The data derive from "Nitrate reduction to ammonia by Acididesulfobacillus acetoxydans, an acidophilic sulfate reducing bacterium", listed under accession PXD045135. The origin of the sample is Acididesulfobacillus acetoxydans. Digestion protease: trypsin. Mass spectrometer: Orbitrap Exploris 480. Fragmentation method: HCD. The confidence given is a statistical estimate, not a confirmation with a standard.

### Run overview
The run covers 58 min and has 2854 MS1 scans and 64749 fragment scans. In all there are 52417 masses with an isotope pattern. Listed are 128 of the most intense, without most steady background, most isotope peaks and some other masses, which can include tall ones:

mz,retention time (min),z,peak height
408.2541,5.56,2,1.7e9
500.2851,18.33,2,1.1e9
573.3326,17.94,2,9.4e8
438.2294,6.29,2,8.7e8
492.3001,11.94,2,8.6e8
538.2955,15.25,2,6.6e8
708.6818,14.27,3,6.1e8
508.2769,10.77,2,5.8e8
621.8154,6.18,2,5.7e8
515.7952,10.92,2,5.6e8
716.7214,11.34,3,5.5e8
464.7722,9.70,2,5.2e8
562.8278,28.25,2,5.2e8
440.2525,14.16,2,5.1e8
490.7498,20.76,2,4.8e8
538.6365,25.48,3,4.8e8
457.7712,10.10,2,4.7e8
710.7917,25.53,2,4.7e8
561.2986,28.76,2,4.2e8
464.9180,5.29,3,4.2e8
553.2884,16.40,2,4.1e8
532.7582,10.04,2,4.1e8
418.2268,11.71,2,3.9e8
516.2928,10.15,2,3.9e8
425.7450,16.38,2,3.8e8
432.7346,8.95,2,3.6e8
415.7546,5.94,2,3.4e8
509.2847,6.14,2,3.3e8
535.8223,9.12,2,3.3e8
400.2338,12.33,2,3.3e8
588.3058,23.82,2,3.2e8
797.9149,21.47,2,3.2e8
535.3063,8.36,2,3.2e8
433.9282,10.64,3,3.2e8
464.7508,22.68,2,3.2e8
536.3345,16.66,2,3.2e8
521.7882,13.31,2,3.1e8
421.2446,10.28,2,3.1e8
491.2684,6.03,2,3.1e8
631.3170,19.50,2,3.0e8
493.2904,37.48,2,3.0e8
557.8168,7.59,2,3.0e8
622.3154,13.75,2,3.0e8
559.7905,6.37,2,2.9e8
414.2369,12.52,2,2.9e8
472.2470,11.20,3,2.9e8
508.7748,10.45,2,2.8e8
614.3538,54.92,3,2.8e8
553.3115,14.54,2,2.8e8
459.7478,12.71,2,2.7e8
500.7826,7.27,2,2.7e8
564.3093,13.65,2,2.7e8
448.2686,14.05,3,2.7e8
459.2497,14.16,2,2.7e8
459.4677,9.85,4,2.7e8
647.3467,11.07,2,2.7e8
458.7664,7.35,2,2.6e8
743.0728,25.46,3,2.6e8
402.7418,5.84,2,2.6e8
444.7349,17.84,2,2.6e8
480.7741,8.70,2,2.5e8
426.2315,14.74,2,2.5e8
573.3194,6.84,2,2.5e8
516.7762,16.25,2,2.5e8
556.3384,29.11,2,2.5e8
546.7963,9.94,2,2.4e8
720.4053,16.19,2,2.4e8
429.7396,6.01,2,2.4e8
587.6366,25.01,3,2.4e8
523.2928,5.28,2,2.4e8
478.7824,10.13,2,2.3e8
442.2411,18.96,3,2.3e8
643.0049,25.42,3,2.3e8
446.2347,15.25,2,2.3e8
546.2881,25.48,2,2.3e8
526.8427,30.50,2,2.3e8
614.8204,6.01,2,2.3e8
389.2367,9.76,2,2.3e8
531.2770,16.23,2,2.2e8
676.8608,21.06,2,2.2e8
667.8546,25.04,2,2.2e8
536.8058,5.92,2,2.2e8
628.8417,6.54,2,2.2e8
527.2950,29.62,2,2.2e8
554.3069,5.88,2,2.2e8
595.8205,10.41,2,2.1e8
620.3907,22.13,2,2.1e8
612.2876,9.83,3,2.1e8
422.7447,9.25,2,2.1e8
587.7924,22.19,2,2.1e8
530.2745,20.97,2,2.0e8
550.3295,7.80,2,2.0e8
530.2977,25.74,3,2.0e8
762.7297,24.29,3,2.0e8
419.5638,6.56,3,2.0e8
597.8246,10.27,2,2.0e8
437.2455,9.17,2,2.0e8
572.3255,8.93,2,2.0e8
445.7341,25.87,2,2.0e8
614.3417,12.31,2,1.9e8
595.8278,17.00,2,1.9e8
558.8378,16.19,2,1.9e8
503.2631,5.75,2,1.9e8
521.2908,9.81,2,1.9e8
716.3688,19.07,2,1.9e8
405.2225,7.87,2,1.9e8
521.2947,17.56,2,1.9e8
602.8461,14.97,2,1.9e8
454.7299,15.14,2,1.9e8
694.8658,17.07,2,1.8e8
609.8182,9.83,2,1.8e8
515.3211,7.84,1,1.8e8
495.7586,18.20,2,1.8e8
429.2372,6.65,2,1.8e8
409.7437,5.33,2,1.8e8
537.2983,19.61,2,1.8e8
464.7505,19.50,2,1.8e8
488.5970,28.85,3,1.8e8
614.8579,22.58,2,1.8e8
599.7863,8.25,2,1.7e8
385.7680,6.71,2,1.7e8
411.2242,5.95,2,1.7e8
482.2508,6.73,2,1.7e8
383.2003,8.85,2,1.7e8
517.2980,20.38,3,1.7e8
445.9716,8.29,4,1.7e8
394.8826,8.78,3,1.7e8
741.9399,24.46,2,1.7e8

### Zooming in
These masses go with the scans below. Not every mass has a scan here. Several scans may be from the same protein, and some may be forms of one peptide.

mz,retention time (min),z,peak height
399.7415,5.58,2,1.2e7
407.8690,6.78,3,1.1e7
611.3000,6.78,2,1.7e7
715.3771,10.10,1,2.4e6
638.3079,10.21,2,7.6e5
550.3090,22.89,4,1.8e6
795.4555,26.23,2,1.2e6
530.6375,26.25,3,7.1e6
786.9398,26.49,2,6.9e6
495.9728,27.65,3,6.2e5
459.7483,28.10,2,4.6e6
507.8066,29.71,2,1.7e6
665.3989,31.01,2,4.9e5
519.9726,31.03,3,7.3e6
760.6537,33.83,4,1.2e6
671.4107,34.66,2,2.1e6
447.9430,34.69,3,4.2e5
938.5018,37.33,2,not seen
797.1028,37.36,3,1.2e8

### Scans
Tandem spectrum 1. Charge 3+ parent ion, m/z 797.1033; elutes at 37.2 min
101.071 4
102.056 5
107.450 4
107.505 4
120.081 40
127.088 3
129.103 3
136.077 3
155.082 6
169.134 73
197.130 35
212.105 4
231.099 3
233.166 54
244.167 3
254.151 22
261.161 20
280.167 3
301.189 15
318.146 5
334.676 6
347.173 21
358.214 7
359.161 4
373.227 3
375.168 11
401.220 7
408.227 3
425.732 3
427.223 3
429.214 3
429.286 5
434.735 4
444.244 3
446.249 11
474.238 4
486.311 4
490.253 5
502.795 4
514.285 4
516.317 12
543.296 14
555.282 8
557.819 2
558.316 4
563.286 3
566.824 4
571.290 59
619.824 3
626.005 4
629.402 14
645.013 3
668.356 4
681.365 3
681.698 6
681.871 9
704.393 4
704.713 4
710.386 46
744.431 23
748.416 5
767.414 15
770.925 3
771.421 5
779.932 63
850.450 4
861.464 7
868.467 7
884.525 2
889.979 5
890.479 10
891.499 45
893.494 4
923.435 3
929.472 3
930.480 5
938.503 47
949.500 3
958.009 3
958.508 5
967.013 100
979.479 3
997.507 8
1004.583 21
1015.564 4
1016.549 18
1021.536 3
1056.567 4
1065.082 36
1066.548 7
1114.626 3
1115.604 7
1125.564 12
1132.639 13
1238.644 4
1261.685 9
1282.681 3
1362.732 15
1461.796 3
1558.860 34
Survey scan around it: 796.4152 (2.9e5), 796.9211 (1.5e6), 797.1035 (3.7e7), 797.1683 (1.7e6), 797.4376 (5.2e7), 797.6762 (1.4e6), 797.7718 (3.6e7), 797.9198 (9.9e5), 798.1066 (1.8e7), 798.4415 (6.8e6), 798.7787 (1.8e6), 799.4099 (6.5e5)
Potential peptides:
- FLPVGPGYPVTEQLFDISKGPK 99%
Source protein: Cytochrome-c oxidase (DEACI_0711, A0A8S0WEF1)
What each peak is:
ion	m/z
Imm-Q	101.071
Imm-E	102.056
Imm-F	120.081
int(GP-28)	127.088
y1-18	129.103
Imm-Y	136.077
int(GP)	155.082
int(PV-28)	169.134
int(PV)	197.130
int(GPG)	212.105
int(TE)	231.099
a2	233.166
y2	244.167
int(PVG)	254.151
b2	261.161
y3	301.189
int(PGY)	318.146
b3	358.214
int(TEQ)	359.161
int(GPGY)	375.168
int(PVGPG)	408.227
int(PVTE)	427.223
y4	429.286
y8^2+	446.249
y9^2+	502.795
y5	516.317
int(PVTEQ)	555.282
y10-18^2+	557.819
y10-17^2+	558.316
y10^2+	566.824
int(PVGPGY)	571.290
y6	629.402
y12^2+	681.871
y20^3+	710.386
y7	744.431
y14-18^2+	770.925
y14-17^2+	771.421
y14^2+	779.932
y15^2+	861.464
y16^2+	889.979
y16^2+ 13C	890.479
y8	891.499
y17^2+	938.503
y18-18^2+	958.009
y18-17^2+	958.508
y18^2+	967.013
y9	1004.583
y19^2+	1016.549
y20-17^2+	1056.567
y20^2+	1065.082
y10-18	1114.626
y10	1132.639
y11	1261.685
y12	1362.732
y13	1461.796
y14	1558.860

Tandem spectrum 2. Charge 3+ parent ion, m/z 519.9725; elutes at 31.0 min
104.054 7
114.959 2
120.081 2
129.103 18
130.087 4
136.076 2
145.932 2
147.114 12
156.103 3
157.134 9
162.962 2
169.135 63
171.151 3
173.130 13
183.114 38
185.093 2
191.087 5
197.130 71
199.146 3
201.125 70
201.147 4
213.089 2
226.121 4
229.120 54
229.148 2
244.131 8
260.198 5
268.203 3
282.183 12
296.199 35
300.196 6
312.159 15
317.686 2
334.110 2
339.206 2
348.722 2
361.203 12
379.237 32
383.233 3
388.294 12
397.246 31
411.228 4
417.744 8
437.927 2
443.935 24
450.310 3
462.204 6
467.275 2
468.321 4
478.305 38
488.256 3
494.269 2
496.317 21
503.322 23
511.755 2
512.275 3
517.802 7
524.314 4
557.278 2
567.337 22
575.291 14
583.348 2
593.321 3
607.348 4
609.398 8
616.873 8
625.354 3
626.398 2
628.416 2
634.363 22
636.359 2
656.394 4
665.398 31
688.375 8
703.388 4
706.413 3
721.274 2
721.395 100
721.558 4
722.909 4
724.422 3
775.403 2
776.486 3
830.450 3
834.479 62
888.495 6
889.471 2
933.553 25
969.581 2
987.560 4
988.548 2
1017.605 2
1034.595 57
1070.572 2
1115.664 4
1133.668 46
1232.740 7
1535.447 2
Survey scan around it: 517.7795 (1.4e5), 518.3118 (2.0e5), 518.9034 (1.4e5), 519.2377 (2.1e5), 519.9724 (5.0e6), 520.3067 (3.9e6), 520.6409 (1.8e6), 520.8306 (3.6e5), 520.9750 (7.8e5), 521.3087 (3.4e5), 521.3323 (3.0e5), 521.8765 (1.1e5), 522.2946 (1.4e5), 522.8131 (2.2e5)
Potential peptides:
- LDPVVTVISMDKLK 99%
Source protein: Cytochrome-c oxidase (DEACI_0711, A0A8S0WEF1)
What each peak is:
ion	m/z
Imm-M	104.054
y1-18	129.103
y1-17	130.087
y1	147.114
int(PV-28)	169.135
int(VV-28)	171.151
int(DP-28)	185.093
int(PV)	197.130
int(VV)	199.146
a2	201.125
int(DP)	213.089
b2	229.120
int(DK)	244.131
y2	260.198
int(VVT-18)	282.183
int(PVV)	296.199
int(VVT)	300.196
int(DPV)	312.159
y5^2+	317.686
int(SMD)	334.110
y6^2+	361.203
y3	388.294
int(PVVT)	397.246
int(DPVV)	411.228
y7^2+	417.744
y12^3+	443.935
int(SMDK)	462.204
y8^2+	467.275
int(MDKL)	488.256
a5	496.317
y4	503.322
y9^2+	517.802
b5	524.314
y10^2+	567.337
b6-18	607.348
int(PVVTVI)	609.398
y11^2+	616.873
b6	625.354
y5	634.363
y12-18^2+	656.394
y12^2+	665.398
y6-18	703.388
b7-18	706.413
y6	721.395
y13^2+	722.909
b7	724.422
y7	834.479
y8	933.553
y9	1034.595
y10-18	1115.664
y10	1133.668
y11	1232.740

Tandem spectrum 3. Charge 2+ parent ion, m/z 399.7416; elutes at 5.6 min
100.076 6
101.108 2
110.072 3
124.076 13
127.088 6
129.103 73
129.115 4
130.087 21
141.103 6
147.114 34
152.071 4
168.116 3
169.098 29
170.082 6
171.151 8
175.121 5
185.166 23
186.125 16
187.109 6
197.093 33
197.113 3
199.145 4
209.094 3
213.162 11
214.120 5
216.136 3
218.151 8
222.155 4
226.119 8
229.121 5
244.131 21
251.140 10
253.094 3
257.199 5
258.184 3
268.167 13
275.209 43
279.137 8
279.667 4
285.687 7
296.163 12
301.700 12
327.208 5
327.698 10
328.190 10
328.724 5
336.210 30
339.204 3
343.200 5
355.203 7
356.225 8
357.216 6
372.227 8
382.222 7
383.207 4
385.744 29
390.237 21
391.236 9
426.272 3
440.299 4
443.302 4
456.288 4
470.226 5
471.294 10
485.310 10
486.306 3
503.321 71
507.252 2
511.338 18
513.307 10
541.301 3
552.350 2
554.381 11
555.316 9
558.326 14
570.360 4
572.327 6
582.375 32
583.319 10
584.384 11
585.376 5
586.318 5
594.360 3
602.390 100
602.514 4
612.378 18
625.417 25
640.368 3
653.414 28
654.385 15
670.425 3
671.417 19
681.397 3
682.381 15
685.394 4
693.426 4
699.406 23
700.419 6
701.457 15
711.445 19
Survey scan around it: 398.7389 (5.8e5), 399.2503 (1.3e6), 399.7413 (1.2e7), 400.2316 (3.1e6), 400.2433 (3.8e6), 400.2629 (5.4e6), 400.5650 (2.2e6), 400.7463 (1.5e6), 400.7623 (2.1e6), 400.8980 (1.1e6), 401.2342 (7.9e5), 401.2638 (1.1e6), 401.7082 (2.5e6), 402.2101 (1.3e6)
Potential peptides:
- VIDKQPV 55%
- VDPLQVK 5%
The fragments do not clearly separate these candidates.
Source protein: Cytochrome-c oxidase (DEACI_0711, A0A8S0WEF1), if the peptide is right
What each peak is (top candidate):
ion	m/z
y1-18	100.076
Imm-K	101.108
a2	185.166
b2	213.162
b3	328.190
y3	343.200
parent-17^2+	391.236
b4	456.288
y4	471.294
y5	586.318
b6	681.397
y6-17	682.381
y6	699.406

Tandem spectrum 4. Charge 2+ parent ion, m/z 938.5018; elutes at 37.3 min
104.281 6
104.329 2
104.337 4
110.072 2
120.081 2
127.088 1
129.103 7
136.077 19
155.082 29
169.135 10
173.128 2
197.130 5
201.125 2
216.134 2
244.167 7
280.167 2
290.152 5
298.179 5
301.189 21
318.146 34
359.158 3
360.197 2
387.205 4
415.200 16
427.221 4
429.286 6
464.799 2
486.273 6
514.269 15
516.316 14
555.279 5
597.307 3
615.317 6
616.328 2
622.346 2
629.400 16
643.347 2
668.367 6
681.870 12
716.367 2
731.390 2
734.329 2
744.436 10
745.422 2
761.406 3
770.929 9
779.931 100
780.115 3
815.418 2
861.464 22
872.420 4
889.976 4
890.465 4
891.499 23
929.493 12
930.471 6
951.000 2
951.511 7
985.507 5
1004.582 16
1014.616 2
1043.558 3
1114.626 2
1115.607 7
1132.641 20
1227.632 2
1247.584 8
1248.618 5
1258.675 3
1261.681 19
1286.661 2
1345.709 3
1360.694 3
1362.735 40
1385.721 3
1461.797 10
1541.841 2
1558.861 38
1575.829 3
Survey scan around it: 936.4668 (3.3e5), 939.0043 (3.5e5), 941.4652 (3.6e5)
Against scan 1, the neutral mass is about 513.30 Da lighter. Recurring here: that scan's y11, y12, y12^2+, y13, y14, y14^2+, y15^2+ and y16^2+.
Potential peptides:
- PGYPVTEQLFDISKGPK 99%
Source protein: Cytochrome-c oxidase (DEACI_0711, A0A8S0WEF1)
What each peak is:
ion	m/z
Imm-F	120.081
a2	127.088
y1-18	129.103
Imm-Y	136.077
b2	155.082
int(PV-28)	169.135
int(VT-28)	173.128
int(PV)	197.130
int(VT)	201.125
int(SK)	216.134
y2	244.167
int(PVT-18)	280.167
a3	290.152
int(PVT)	298.179
y3	301.189
b3	318.146
int(TEQ)	359.158
int(YPV)	360.197
a4	387.205
b4	415.200
int(PVTE)	427.221
y4	429.286
a5	486.273
b5	514.269
y5	516.316
int(PVTEQ)	555.279
b6-18	597.307
b6	615.317
y11-18^2+	622.346
y6	629.400
int(PVTEQL)	668.367
y12^2+	681.870
y7	744.436
y14-18^2+	770.929
y14^2+	779.931
y15^2+	861.464
b8	872.420
y16^2+	889.976
y8	891.499
parent-18^2+	929.493
b9	985.507
y9	1004.582
y10-18	1114.626
y10-17	1115.607
y10	1132.641
y11	1261.681
y12-17	1345.709
b12	1360.694
y12	1362.735
y13	1461.797
y14-17	1541.841
y14	1558.861
b14	1575.829

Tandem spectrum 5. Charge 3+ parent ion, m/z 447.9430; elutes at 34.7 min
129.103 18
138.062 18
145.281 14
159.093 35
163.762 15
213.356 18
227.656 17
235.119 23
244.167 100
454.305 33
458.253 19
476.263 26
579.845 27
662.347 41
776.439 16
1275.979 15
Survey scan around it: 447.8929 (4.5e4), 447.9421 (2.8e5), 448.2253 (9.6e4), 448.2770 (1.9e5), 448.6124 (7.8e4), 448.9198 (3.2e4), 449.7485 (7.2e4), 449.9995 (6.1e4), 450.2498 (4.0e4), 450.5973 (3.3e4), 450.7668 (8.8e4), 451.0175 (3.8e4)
Potential peptides:
- HPGIAWLLPIPK 90%
Source protein: Cytochrome-c oxidase (DEACI_0711, A0A8S0WEF1)
What each peak is:
ion	m/z
y1-18	129.103
Imm-W	159.093
y4^2+	227.656
b2	235.119
y2	244.167
y4	454.305
b5-18	458.253
b5	476.263
b6	662.347

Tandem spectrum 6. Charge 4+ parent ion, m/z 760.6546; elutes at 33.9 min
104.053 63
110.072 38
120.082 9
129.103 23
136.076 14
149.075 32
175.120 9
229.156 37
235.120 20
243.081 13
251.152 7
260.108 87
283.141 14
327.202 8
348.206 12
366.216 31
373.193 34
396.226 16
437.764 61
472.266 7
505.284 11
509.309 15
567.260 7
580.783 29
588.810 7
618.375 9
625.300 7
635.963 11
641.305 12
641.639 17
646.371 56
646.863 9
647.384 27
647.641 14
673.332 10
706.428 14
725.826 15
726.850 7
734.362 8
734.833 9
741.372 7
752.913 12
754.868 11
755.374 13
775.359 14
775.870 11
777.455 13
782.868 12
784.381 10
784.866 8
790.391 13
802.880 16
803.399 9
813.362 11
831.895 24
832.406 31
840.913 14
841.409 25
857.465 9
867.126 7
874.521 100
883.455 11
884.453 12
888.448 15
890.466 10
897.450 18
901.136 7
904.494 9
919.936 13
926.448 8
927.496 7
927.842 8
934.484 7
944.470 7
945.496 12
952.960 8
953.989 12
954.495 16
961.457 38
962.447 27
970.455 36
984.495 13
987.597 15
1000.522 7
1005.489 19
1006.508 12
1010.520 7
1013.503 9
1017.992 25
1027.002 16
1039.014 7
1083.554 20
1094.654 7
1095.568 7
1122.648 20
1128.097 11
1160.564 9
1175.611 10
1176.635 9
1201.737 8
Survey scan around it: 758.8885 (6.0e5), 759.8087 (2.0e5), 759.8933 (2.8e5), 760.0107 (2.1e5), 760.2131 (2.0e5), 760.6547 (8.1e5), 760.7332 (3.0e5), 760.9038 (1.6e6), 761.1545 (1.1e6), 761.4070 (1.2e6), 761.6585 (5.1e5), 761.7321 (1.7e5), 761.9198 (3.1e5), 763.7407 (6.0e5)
Potential peptides:
- MQLVNEAPSDREPHYATIIPANLIHPL 98%
Source protein: Cytochrome-c oxidase (DEACI_0711, A0A8S0WEF1)
What each peak is:
ion	m/z
Imm-M	104.053
Imm-H	110.072
Imm-Y	136.076
y2	229.156
int(PH)	235.120
b2-17	243.081
int(IH)	251.152
b2	260.108
int(PAN)	283.141
int(LVN)	327.202
y3-18	348.206
y3	366.216
b3	373.193
int(IPAN)	396.226
y8^2+	437.764
b4	472.266
int(PANLI)	509.309
int(PANLIH)	646.371
y6	706.428
b13^2+	734.362
b14^2+	802.880
y8	874.521
b16^2+	919.936
y25^3+	927.496
b17-18^2+	961.457
y9	987.597
b18-18^2+	1017.992
b18^2+	1027.002
b19^2+	1083.554
y11	1201.737

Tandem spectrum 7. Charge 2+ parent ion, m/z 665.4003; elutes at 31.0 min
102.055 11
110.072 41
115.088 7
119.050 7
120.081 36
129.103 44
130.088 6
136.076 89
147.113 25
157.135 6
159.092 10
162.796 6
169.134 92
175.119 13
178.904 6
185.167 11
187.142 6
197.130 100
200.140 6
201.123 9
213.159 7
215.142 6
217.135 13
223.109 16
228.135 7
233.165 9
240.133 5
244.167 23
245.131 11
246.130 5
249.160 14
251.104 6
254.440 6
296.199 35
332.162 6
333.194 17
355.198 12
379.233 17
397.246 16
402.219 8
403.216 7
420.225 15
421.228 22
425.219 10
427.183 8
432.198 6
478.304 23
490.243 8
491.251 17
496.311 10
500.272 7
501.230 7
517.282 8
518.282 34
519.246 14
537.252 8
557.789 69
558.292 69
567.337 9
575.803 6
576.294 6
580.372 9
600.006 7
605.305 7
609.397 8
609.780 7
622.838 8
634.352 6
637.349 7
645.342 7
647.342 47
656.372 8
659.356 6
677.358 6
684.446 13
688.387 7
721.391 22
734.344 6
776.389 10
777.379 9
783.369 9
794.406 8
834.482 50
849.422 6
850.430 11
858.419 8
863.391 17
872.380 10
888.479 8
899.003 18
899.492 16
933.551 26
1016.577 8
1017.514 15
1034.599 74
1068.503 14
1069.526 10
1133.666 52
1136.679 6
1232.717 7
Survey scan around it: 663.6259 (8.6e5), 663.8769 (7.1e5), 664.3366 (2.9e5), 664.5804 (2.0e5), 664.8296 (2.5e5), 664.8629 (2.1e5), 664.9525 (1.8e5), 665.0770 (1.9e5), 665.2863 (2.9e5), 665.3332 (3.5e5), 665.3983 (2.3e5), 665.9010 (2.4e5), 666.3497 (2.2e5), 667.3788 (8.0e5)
Against scan 2, the neutral mass is about 228.11 Da lighter. The two peak together, so the shorter may have broken off the longer in the ion source. Shared peaks include scan 2's y5, y6, y7, y8, y9, y10, y10^2+ and y11. Shifted by that mass: scan 2's b5 to 296.199 (b3 here), b6 to 397.246 (b4 here), b7 to 496.311 (b5 here).
Potential peptides:
- PVVTVISMDKLK 99%
Source protein: Cytochrome-c oxidase (DEACI_0711, A0A8S0WEF1)
What each peak is:
ion	m/z
y1-18	129.103
y1-17	130.088
y1	147.113
a2	169.134
b2	197.130
b3	296.199
b4-18	379.233
b4	397.246
b5-18	478.304
b5	496.311
y10^2+	567.337
b6	609.397
y5	634.352
y6	721.391
y7	834.482
y8	933.551
y9-18	1016.577
y9	1034.599
y10	1133.666
y11	1232.717

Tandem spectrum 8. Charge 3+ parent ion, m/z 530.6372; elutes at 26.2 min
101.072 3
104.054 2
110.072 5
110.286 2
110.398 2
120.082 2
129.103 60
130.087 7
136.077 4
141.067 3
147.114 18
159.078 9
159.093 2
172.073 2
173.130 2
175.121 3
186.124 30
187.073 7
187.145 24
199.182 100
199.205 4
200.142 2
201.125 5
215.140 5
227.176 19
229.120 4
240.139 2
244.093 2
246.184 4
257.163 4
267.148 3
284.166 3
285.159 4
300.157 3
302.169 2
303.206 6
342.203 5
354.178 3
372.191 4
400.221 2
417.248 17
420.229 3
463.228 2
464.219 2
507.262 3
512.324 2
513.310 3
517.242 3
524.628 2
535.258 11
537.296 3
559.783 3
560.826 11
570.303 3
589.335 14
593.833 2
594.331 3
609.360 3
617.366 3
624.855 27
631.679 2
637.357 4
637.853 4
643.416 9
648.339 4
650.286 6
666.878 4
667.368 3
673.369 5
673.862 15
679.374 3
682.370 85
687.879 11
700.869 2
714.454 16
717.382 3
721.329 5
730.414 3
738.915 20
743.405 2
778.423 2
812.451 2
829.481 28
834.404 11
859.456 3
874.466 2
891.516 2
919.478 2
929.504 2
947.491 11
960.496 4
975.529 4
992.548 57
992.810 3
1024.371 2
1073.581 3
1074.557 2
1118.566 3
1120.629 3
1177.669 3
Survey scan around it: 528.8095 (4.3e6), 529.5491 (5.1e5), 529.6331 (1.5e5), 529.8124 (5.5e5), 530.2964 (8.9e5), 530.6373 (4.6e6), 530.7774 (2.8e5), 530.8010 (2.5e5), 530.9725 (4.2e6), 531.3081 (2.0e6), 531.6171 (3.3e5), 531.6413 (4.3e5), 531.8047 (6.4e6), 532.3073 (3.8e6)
Potential peptides:
- LIDAGKYDAIINGVK 99%
Source protein: Cytochrome-c oxidase (DEACI_0711, A0A8S0WEF1)
What each peak is:
ion	m/z
y1-18	129.103
y1-17	130.087
Imm-Y	136.077
y1	147.114
int(DA-28)	159.078
int(NG)	172.073
int(GK)	186.124
int(DA)	187.073
a2	199.182
int(ID-28)	201.125
b2	227.176
int(ID)	229.120
int(DAG)	244.093
y2	246.184
int(AGK)	257.163
int(ING)	285.159
int(IDA)	300.157
y3	303.206
b3	342.203
int(DAGK)	372.191
y4-17	400.221
y4	417.248
int(AGKY)	420.229
int(GKYD)	464.219
y5-17	513.310
parent-18^3+	524.628
y10^2+	560.826
y11^2+	589.335
y12^2+	624.855
y6	643.416
y13-18^2+	673.369
y13-17^2+	673.862
y13^2+	682.370
y7	714.454
y14^2+	738.915
b7-18	743.405
y8-17	812.451
y8	829.481
b9	947.491
y9-17	975.529
y9	992.548
y10	1120.629
y11	1177.669

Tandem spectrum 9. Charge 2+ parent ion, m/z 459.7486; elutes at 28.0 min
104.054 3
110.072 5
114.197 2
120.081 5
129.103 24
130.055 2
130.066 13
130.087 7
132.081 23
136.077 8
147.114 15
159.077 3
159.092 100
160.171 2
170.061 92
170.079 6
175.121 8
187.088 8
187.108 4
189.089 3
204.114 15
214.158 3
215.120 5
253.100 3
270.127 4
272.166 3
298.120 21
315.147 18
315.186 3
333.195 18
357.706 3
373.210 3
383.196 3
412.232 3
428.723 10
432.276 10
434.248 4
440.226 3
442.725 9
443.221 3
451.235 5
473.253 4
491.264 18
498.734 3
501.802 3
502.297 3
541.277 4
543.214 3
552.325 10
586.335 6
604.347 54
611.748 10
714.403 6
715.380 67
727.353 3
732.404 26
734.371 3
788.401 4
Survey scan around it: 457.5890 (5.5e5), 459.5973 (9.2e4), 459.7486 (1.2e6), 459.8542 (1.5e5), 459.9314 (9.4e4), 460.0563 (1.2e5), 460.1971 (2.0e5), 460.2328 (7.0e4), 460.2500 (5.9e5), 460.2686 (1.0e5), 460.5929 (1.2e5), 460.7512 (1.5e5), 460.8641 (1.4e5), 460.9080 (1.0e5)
Potential peptides:
- WQLGTWK 99%
Source protein: Cytochrome-c oxidase (DEACI_0711, A0A8S0WEF1)
What each peak is:
ion	m/z
y1-18	129.103
y1-17	130.087
y1	147.114
int(GT)	159.077
Imm-W	159.092
b2-17	298.120
b2	315.147
y2-18	315.186
y2	333.195
y6-18^2+	357.706
y3	434.248
parent-17^2+	451.235
y4-18	473.253
y4	491.264
y5-18	586.335
y5	604.347
y6-18	714.403
y6-17	715.380
y6	732.404

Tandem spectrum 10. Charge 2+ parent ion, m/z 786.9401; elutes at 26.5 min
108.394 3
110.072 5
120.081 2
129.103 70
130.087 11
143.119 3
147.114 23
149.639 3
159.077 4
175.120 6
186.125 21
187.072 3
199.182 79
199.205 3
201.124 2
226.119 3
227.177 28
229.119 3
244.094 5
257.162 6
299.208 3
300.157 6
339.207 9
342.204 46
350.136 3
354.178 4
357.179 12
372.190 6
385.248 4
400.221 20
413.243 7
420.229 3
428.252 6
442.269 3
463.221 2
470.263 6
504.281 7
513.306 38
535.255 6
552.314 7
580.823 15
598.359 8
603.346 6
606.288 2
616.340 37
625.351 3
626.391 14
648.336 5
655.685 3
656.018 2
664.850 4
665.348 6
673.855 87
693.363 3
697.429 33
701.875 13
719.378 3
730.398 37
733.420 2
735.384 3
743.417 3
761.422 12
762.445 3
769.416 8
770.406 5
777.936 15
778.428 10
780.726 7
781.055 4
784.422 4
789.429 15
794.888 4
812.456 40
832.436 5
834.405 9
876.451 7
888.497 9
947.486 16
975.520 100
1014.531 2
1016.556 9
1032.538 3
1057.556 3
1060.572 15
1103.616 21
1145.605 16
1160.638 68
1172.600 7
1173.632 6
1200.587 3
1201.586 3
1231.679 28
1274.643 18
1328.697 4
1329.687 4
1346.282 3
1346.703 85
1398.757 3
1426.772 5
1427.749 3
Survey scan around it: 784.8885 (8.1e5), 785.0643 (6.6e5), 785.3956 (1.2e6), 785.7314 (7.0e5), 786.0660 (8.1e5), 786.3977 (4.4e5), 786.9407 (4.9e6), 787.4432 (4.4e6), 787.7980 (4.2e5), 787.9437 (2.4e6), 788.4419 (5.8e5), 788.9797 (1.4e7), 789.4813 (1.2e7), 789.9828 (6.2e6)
Relative to scan 8, this peptide measures about 17.02 Da lighter. Recurring here: that scan's b2, b3, b9 and y1. Moved by the same mass: scan 8's y4 to 400.221, y6 to 626.391, y7 to 697.429, y8 to 812.456, y9 to 975.520.
Potential peptides:
- LIDAGKYDAIIN[Ammonia-loss]GVK 70%
Source protein: Cytochrome-c oxidase (DEACI_0711, A0A8S0WEF1), if the peptide is right
What each peak is:
ion	m/z
y1-18	129.103
y1-17	130.087
y1	147.114
int(DA-28)	159.077
int(GK)	186.125
int(DA)	187.072
a2	199.182
int(ID-28)	201.124
b2	227.177
int(ID)	229.119
int(DAG)	244.094
int(AGK)	257.162
int(IDA)	300.157
b3	342.204
int(YDA)	350.136
int(IDAG)	357.179
int(DAGK)	372.190
a4	385.248
y4	400.221
b4	413.243
int(AGKY)	420.229
a5	442.269
int(YDAI)	463.221
b5	470.263
y5	513.306
y10^2+	552.314
y11^2+	580.823
b6	598.359
y12^2+	616.340
y6	626.391
y13-18^2+	664.850
y13-17^2+	665.348
y13^2+	673.855
y7	697.429
y14^2+	730.398
b7-18	743.417
b7	761.422
parent-18^2+	777.936
parent-17^2+	778.428
y8	812.456
b8	876.451
b9	947.486
y9	975.520
b10	1060.572
y10	1103.616
y11	1160.638
y12	1231.679
y13-18	1328.697
y13-17	1329.687
y13	1346.703
b14	1426.772

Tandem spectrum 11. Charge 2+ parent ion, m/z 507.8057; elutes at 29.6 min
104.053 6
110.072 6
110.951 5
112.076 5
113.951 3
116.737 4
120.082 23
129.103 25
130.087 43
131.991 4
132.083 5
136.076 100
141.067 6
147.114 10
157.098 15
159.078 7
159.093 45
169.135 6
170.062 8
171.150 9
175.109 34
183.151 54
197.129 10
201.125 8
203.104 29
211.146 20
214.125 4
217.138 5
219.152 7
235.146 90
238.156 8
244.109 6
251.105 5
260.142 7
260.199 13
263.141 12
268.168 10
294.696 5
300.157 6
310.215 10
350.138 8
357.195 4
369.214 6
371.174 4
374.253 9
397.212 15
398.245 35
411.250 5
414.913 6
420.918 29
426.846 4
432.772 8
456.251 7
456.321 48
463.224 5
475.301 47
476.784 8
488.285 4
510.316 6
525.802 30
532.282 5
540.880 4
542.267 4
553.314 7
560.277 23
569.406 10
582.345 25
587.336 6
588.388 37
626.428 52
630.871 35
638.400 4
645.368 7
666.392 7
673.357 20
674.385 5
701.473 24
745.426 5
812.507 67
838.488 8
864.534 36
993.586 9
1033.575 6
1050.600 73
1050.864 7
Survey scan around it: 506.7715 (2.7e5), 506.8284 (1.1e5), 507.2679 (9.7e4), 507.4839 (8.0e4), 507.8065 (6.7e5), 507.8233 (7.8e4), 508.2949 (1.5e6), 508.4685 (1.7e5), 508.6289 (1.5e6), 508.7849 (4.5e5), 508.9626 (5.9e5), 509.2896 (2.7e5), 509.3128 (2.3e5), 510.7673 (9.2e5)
Potential peptides:
- TTWGLPVIK 99%
Source protein: Cytochrome-c oxidase (DEACI_0711, A0A8S0WEF1)
What each peak is:
ion	m/z
y1-18	129.103
y1-17	130.087
y1	147.114
Imm-W	159.093
a2	175.109
b2	203.104
y2	260.199
int(GLP)	268.168
int(LPV)	310.215
int(WGL)	357.195
b3-18	371.174
y7-17^2+	398.245
y4	456.321
y5	569.406
y6	626.428
y7	812.507
Likely co-fragmented peptide: YVPLGEYLLTAKR (3+, m/z 508.30): b2 263.141, y3 374.253, y4 475.301, y5 588.388, y6 701.473, y7 864.534, y8 993.586, y9 1050.600

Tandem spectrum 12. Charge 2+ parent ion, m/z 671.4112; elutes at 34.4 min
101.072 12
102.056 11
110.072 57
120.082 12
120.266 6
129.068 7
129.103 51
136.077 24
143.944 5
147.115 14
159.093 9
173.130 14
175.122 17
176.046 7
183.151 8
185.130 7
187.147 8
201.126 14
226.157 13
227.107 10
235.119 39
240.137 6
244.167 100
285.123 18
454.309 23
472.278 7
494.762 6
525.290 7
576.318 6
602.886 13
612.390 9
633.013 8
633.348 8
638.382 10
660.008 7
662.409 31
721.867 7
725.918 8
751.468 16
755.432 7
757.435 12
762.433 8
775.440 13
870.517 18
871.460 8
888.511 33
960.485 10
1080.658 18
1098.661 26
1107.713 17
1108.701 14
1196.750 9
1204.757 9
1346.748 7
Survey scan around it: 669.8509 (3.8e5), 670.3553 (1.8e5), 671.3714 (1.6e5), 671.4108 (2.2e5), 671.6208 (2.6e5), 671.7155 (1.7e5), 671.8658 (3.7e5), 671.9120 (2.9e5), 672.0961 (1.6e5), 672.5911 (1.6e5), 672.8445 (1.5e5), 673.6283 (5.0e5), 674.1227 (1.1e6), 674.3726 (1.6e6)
Same neutral mass as scan 5, at another charge and at about the same time. Recurring here: that scan's b2, y2 and y4.
Potential peptides:
- HPGIAWLLPIPK 99%
Source protein: Cytochrome-c oxidase (DEACI_0711, A0A8S0WEF1)
What each peak is:
ion	m/z
Imm-H	110.072
y1-18	129.103
y1	147.115
Imm-W	159.093
int(IA)	185.130
y2-18	226.157
b2	235.119
y2	244.167
y4	454.309
int(PGIAW)	525.290
y11^2+	602.886
parent-18^2+	662.409
b7-18	757.435
b7	775.440
b8-18	870.517
b8	888.511
b10-18	1080.658
b10	1098.661
y10	1107.713
y11	1204.757

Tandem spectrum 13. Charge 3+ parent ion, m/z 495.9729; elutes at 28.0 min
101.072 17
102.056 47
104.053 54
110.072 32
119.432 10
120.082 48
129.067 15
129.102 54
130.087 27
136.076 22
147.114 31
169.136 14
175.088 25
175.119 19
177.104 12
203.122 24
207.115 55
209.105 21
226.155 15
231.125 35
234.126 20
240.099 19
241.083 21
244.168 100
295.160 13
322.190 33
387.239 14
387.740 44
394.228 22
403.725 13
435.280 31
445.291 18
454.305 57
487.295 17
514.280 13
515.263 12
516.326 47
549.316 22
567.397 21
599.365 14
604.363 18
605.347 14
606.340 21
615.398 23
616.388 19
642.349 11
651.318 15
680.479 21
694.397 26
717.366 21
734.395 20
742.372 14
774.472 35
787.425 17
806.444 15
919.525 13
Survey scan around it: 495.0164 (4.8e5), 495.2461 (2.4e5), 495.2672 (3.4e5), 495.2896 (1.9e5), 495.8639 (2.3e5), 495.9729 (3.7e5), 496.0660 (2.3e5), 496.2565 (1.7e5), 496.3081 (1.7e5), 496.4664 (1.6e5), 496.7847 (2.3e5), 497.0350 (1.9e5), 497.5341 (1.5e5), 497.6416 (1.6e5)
Compared with scan 12, this peptide measures about 144.09 Da heavier. Shared peaks include scan 12's y1, y2 and y4. Shifted by that mass: that scan's b7 to 919.525 (b8 here).
Potential peptides:
- KHPGIAW[Oxidation]LLPIPK 55%
- KHP[Oxidation]GIAWLLPIPK 15%
These differ only in where the modification sits.
Source protein: Cytochrome-c oxidase (DEACI_0711, A0A8S0WEF1), if the peptide is right
What each peak is (top candidate):
ion	m/z
Imm-H	110.072
y1-18	129.102
y1-17	130.087
y1	147.114
y2-18	226.155
y2	244.168
b7^2+	403.725
y4	454.305
y5	567.397
b6	604.363
y6	680.479
b7	806.444
b8	919.525

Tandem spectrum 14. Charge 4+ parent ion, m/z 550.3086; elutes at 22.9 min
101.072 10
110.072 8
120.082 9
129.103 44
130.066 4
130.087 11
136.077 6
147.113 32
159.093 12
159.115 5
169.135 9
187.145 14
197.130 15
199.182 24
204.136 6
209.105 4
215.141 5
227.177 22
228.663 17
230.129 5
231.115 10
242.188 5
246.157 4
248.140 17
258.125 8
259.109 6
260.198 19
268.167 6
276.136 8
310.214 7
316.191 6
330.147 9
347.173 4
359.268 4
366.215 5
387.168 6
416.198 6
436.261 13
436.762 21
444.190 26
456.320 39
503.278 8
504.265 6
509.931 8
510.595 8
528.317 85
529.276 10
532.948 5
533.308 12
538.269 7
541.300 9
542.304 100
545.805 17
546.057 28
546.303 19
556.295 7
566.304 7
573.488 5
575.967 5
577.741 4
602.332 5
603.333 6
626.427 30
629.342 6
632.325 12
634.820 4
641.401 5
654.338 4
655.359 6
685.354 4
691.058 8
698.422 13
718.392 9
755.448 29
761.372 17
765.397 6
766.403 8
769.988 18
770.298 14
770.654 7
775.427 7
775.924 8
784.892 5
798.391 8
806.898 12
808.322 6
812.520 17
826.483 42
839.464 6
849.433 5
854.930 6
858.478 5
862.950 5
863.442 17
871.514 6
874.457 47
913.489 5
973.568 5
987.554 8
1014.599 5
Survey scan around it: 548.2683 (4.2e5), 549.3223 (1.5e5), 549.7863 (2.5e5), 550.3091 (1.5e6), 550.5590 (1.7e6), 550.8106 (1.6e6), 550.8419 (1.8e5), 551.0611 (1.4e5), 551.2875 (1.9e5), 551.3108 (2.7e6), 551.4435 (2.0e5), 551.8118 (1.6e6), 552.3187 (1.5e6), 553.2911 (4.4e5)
Compared with scan 11, the neutral mass is about 1183.61 Da heavier. The peaks in common include scan 11's y1, y2, y4 and y6.
Potential peptides:
- QAIAHKDYEKTTWGLPVIK 99%
Source protein: Cytochrome-c oxidase (DEACI_0711, A0A8S0WEF1)
What each peak is:
ion	m/z
a1	101.072
Imm-H	110.072
y1-18	129.103
y1-17	130.087
Imm-Y	136.077
y1	147.113
Imm-W	159.093
y4^2+	228.663
y2-18	242.188
y2	260.198
int(GLP)	268.167
int(LPV)	310.214
b6-18^2+	316.191
y3	359.268
b4-18	366.215
y4	456.320
b5-18	503.278
b5-17	504.265
parent-18^4+	545.805
parent-17^4+	546.057
parent-17^4+ 13C	546.303
y6	626.427
y16^3+	629.342
b11-17^2+	634.820
b12-17^2+	685.354
y13-18^2+	766.403
y13^2+	775.427
y13^2+ 13C	775.924
b14-17^2+	806.898
y14^2+	839.464
b15-18^2+	862.950
b15-17^2+	863.442
y9	1014.599

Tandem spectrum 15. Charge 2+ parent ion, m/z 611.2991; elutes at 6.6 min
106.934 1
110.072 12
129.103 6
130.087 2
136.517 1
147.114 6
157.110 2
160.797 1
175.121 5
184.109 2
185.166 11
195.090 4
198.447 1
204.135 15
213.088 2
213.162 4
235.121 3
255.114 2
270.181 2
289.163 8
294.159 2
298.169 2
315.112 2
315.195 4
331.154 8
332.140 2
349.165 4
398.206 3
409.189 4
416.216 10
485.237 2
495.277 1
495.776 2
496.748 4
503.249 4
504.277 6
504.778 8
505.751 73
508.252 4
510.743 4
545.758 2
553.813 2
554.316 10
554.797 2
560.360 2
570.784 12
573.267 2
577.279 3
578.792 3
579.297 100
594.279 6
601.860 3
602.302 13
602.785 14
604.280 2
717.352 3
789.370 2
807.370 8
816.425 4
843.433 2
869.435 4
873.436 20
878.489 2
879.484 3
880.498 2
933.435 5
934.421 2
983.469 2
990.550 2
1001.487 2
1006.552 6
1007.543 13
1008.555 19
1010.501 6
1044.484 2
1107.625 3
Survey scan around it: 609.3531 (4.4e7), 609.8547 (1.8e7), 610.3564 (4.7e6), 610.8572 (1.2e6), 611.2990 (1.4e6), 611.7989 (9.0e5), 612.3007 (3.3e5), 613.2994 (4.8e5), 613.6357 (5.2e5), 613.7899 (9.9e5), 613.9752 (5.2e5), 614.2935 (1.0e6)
Potential peptides:
- NPHGVDVSPDGK 99%
Source protein: Cytochrome-c oxidase (DEACI_0711, A0A8S0WEF1)
What each peak is:
ion	m/z
Imm-H	110.072
y1-18	129.103
y1-17	130.087
y1	147.114
a2	184.109
y2	204.135
int(HGV)	294.159
b3-18	331.154
b3-17	332.140
b3	349.165
y4-18	398.206
int(HGVD)	409.189
y4	416.216
y5-18	485.237
y10-18^2+	496.748
y5	503.249
y10^2+	505.751
y11-17^2+	545.758
parent-18^2+	602.302
parent-17^2+	602.785
y7	717.352
y8	816.425
y9	873.436
y10	1010.501

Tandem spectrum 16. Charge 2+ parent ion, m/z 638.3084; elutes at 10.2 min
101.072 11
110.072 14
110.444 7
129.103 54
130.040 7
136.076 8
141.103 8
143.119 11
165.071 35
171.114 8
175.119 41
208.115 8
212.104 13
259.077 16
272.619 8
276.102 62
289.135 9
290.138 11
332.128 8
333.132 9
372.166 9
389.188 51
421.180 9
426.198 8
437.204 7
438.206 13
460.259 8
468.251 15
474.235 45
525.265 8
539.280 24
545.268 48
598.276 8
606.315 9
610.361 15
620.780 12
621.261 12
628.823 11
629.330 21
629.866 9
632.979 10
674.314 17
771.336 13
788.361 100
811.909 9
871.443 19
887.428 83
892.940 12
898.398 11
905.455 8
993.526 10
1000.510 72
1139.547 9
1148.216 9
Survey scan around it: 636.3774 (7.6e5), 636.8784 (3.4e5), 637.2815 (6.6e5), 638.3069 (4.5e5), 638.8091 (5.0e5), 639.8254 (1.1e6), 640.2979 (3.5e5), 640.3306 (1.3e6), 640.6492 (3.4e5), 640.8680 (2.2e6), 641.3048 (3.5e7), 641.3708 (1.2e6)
Potential peptides:
- M[Oxidation]QLVNEAPSDR 99%
Source protein: Cytochrome-c oxidase (DEACI_0711, A0A8S0WEF1)
What each peak is:
ion	m/z
Imm-Q	101.072
y1	175.119
b2-64	212.104
b2-17	259.077
b2	276.102
b3-17	372.166
b3	389.188
y4	474.235
y5	545.268
y6	674.314
y7-17	771.336
y7	788.361
y8	887.428
y9	1000.510

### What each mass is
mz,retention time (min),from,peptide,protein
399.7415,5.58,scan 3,VIDKQPV (uncertain),"Cytochrome-c oxidase (A0A8S0WEF1), if the peptide is right"
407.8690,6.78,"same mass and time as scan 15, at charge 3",NPHGVDVSPDGK,Cytochrome-c oxidase (A0A8S0WEF1)
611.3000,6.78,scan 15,NPHGVDVSPDGK,Cytochrome-c oxidase (A0A8S0WEF1)
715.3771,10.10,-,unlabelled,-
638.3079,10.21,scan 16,M[Oxidation]QLVNEAPSDR,Cytochrome-c oxidase (A0A8S0WEF1)
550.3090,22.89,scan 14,QAIAHKDYEKTTWGLPVIK,Cytochrome-c oxidase (A0A8S0WEF1)
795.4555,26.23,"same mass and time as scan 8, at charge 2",LIDAGKYDAIINGVK,Cytochrome-c oxidase (A0A8S0WEF1)
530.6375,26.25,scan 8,LIDAGKYDAIINGVK,Cytochrome-c oxidase (A0A8S0WEF1)
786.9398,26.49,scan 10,LIDAGKYDAIIN[Ammonia-loss]GVK (uncertain),"Cytochrome-c oxidase (A0A8S0WEF1), if the peptide is right"
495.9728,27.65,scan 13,KHPGIAW[Oxidation]LLPIPK (uncertain),"Cytochrome-c oxidase (A0A8S0WEF1), if the peptide is right"
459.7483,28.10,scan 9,WQLGTWK,Cytochrome-c oxidase (A0A8S0WEF1)
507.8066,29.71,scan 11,TTWGLPVIK,Cytochrome-c oxidase (A0A8S0WEF1)
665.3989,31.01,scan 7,PVVTVISMDKLK,Cytochrome-c oxidase (A0A8S0WEF1)
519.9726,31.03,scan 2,LDPVVTVISMDKLK,Cytochrome-c oxidase (A0A8S0WEF1)
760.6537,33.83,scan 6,MQLVNEAPSDREPHYATIIPANLIHPL,Cytochrome-c oxidase (A0A8S0WEF1)
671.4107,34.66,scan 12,HPGIAWLLPIPK,Cytochrome-c oxidase (A0A8S0WEF1)
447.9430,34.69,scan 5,HPGIAWLLPIPK,Cytochrome-c oxidase (A0A8S0WEF1)
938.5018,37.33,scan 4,PGYPVTEQLFDISKGPK,Cytochrome-c oxidase (A0A8S0WEF1)
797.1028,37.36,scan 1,FLPVGPGYPVTEQLFDISKGPK,Cytochrome-c oxidase (A0A8S0WEF1)

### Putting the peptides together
- Scans 1, 2, 4, 5, 6, 7, 8, 9, 11, 12, 14, 15 and 16: 12 peptides of Cytochrome-c oxidase (DEACI_0711, A0A8S0WEF1). These scans cover residues 287-301, 308-331, 339-371, 410-416 and 456-504 of its 627 residues. Scans 3, 10 and 13 may belong here too.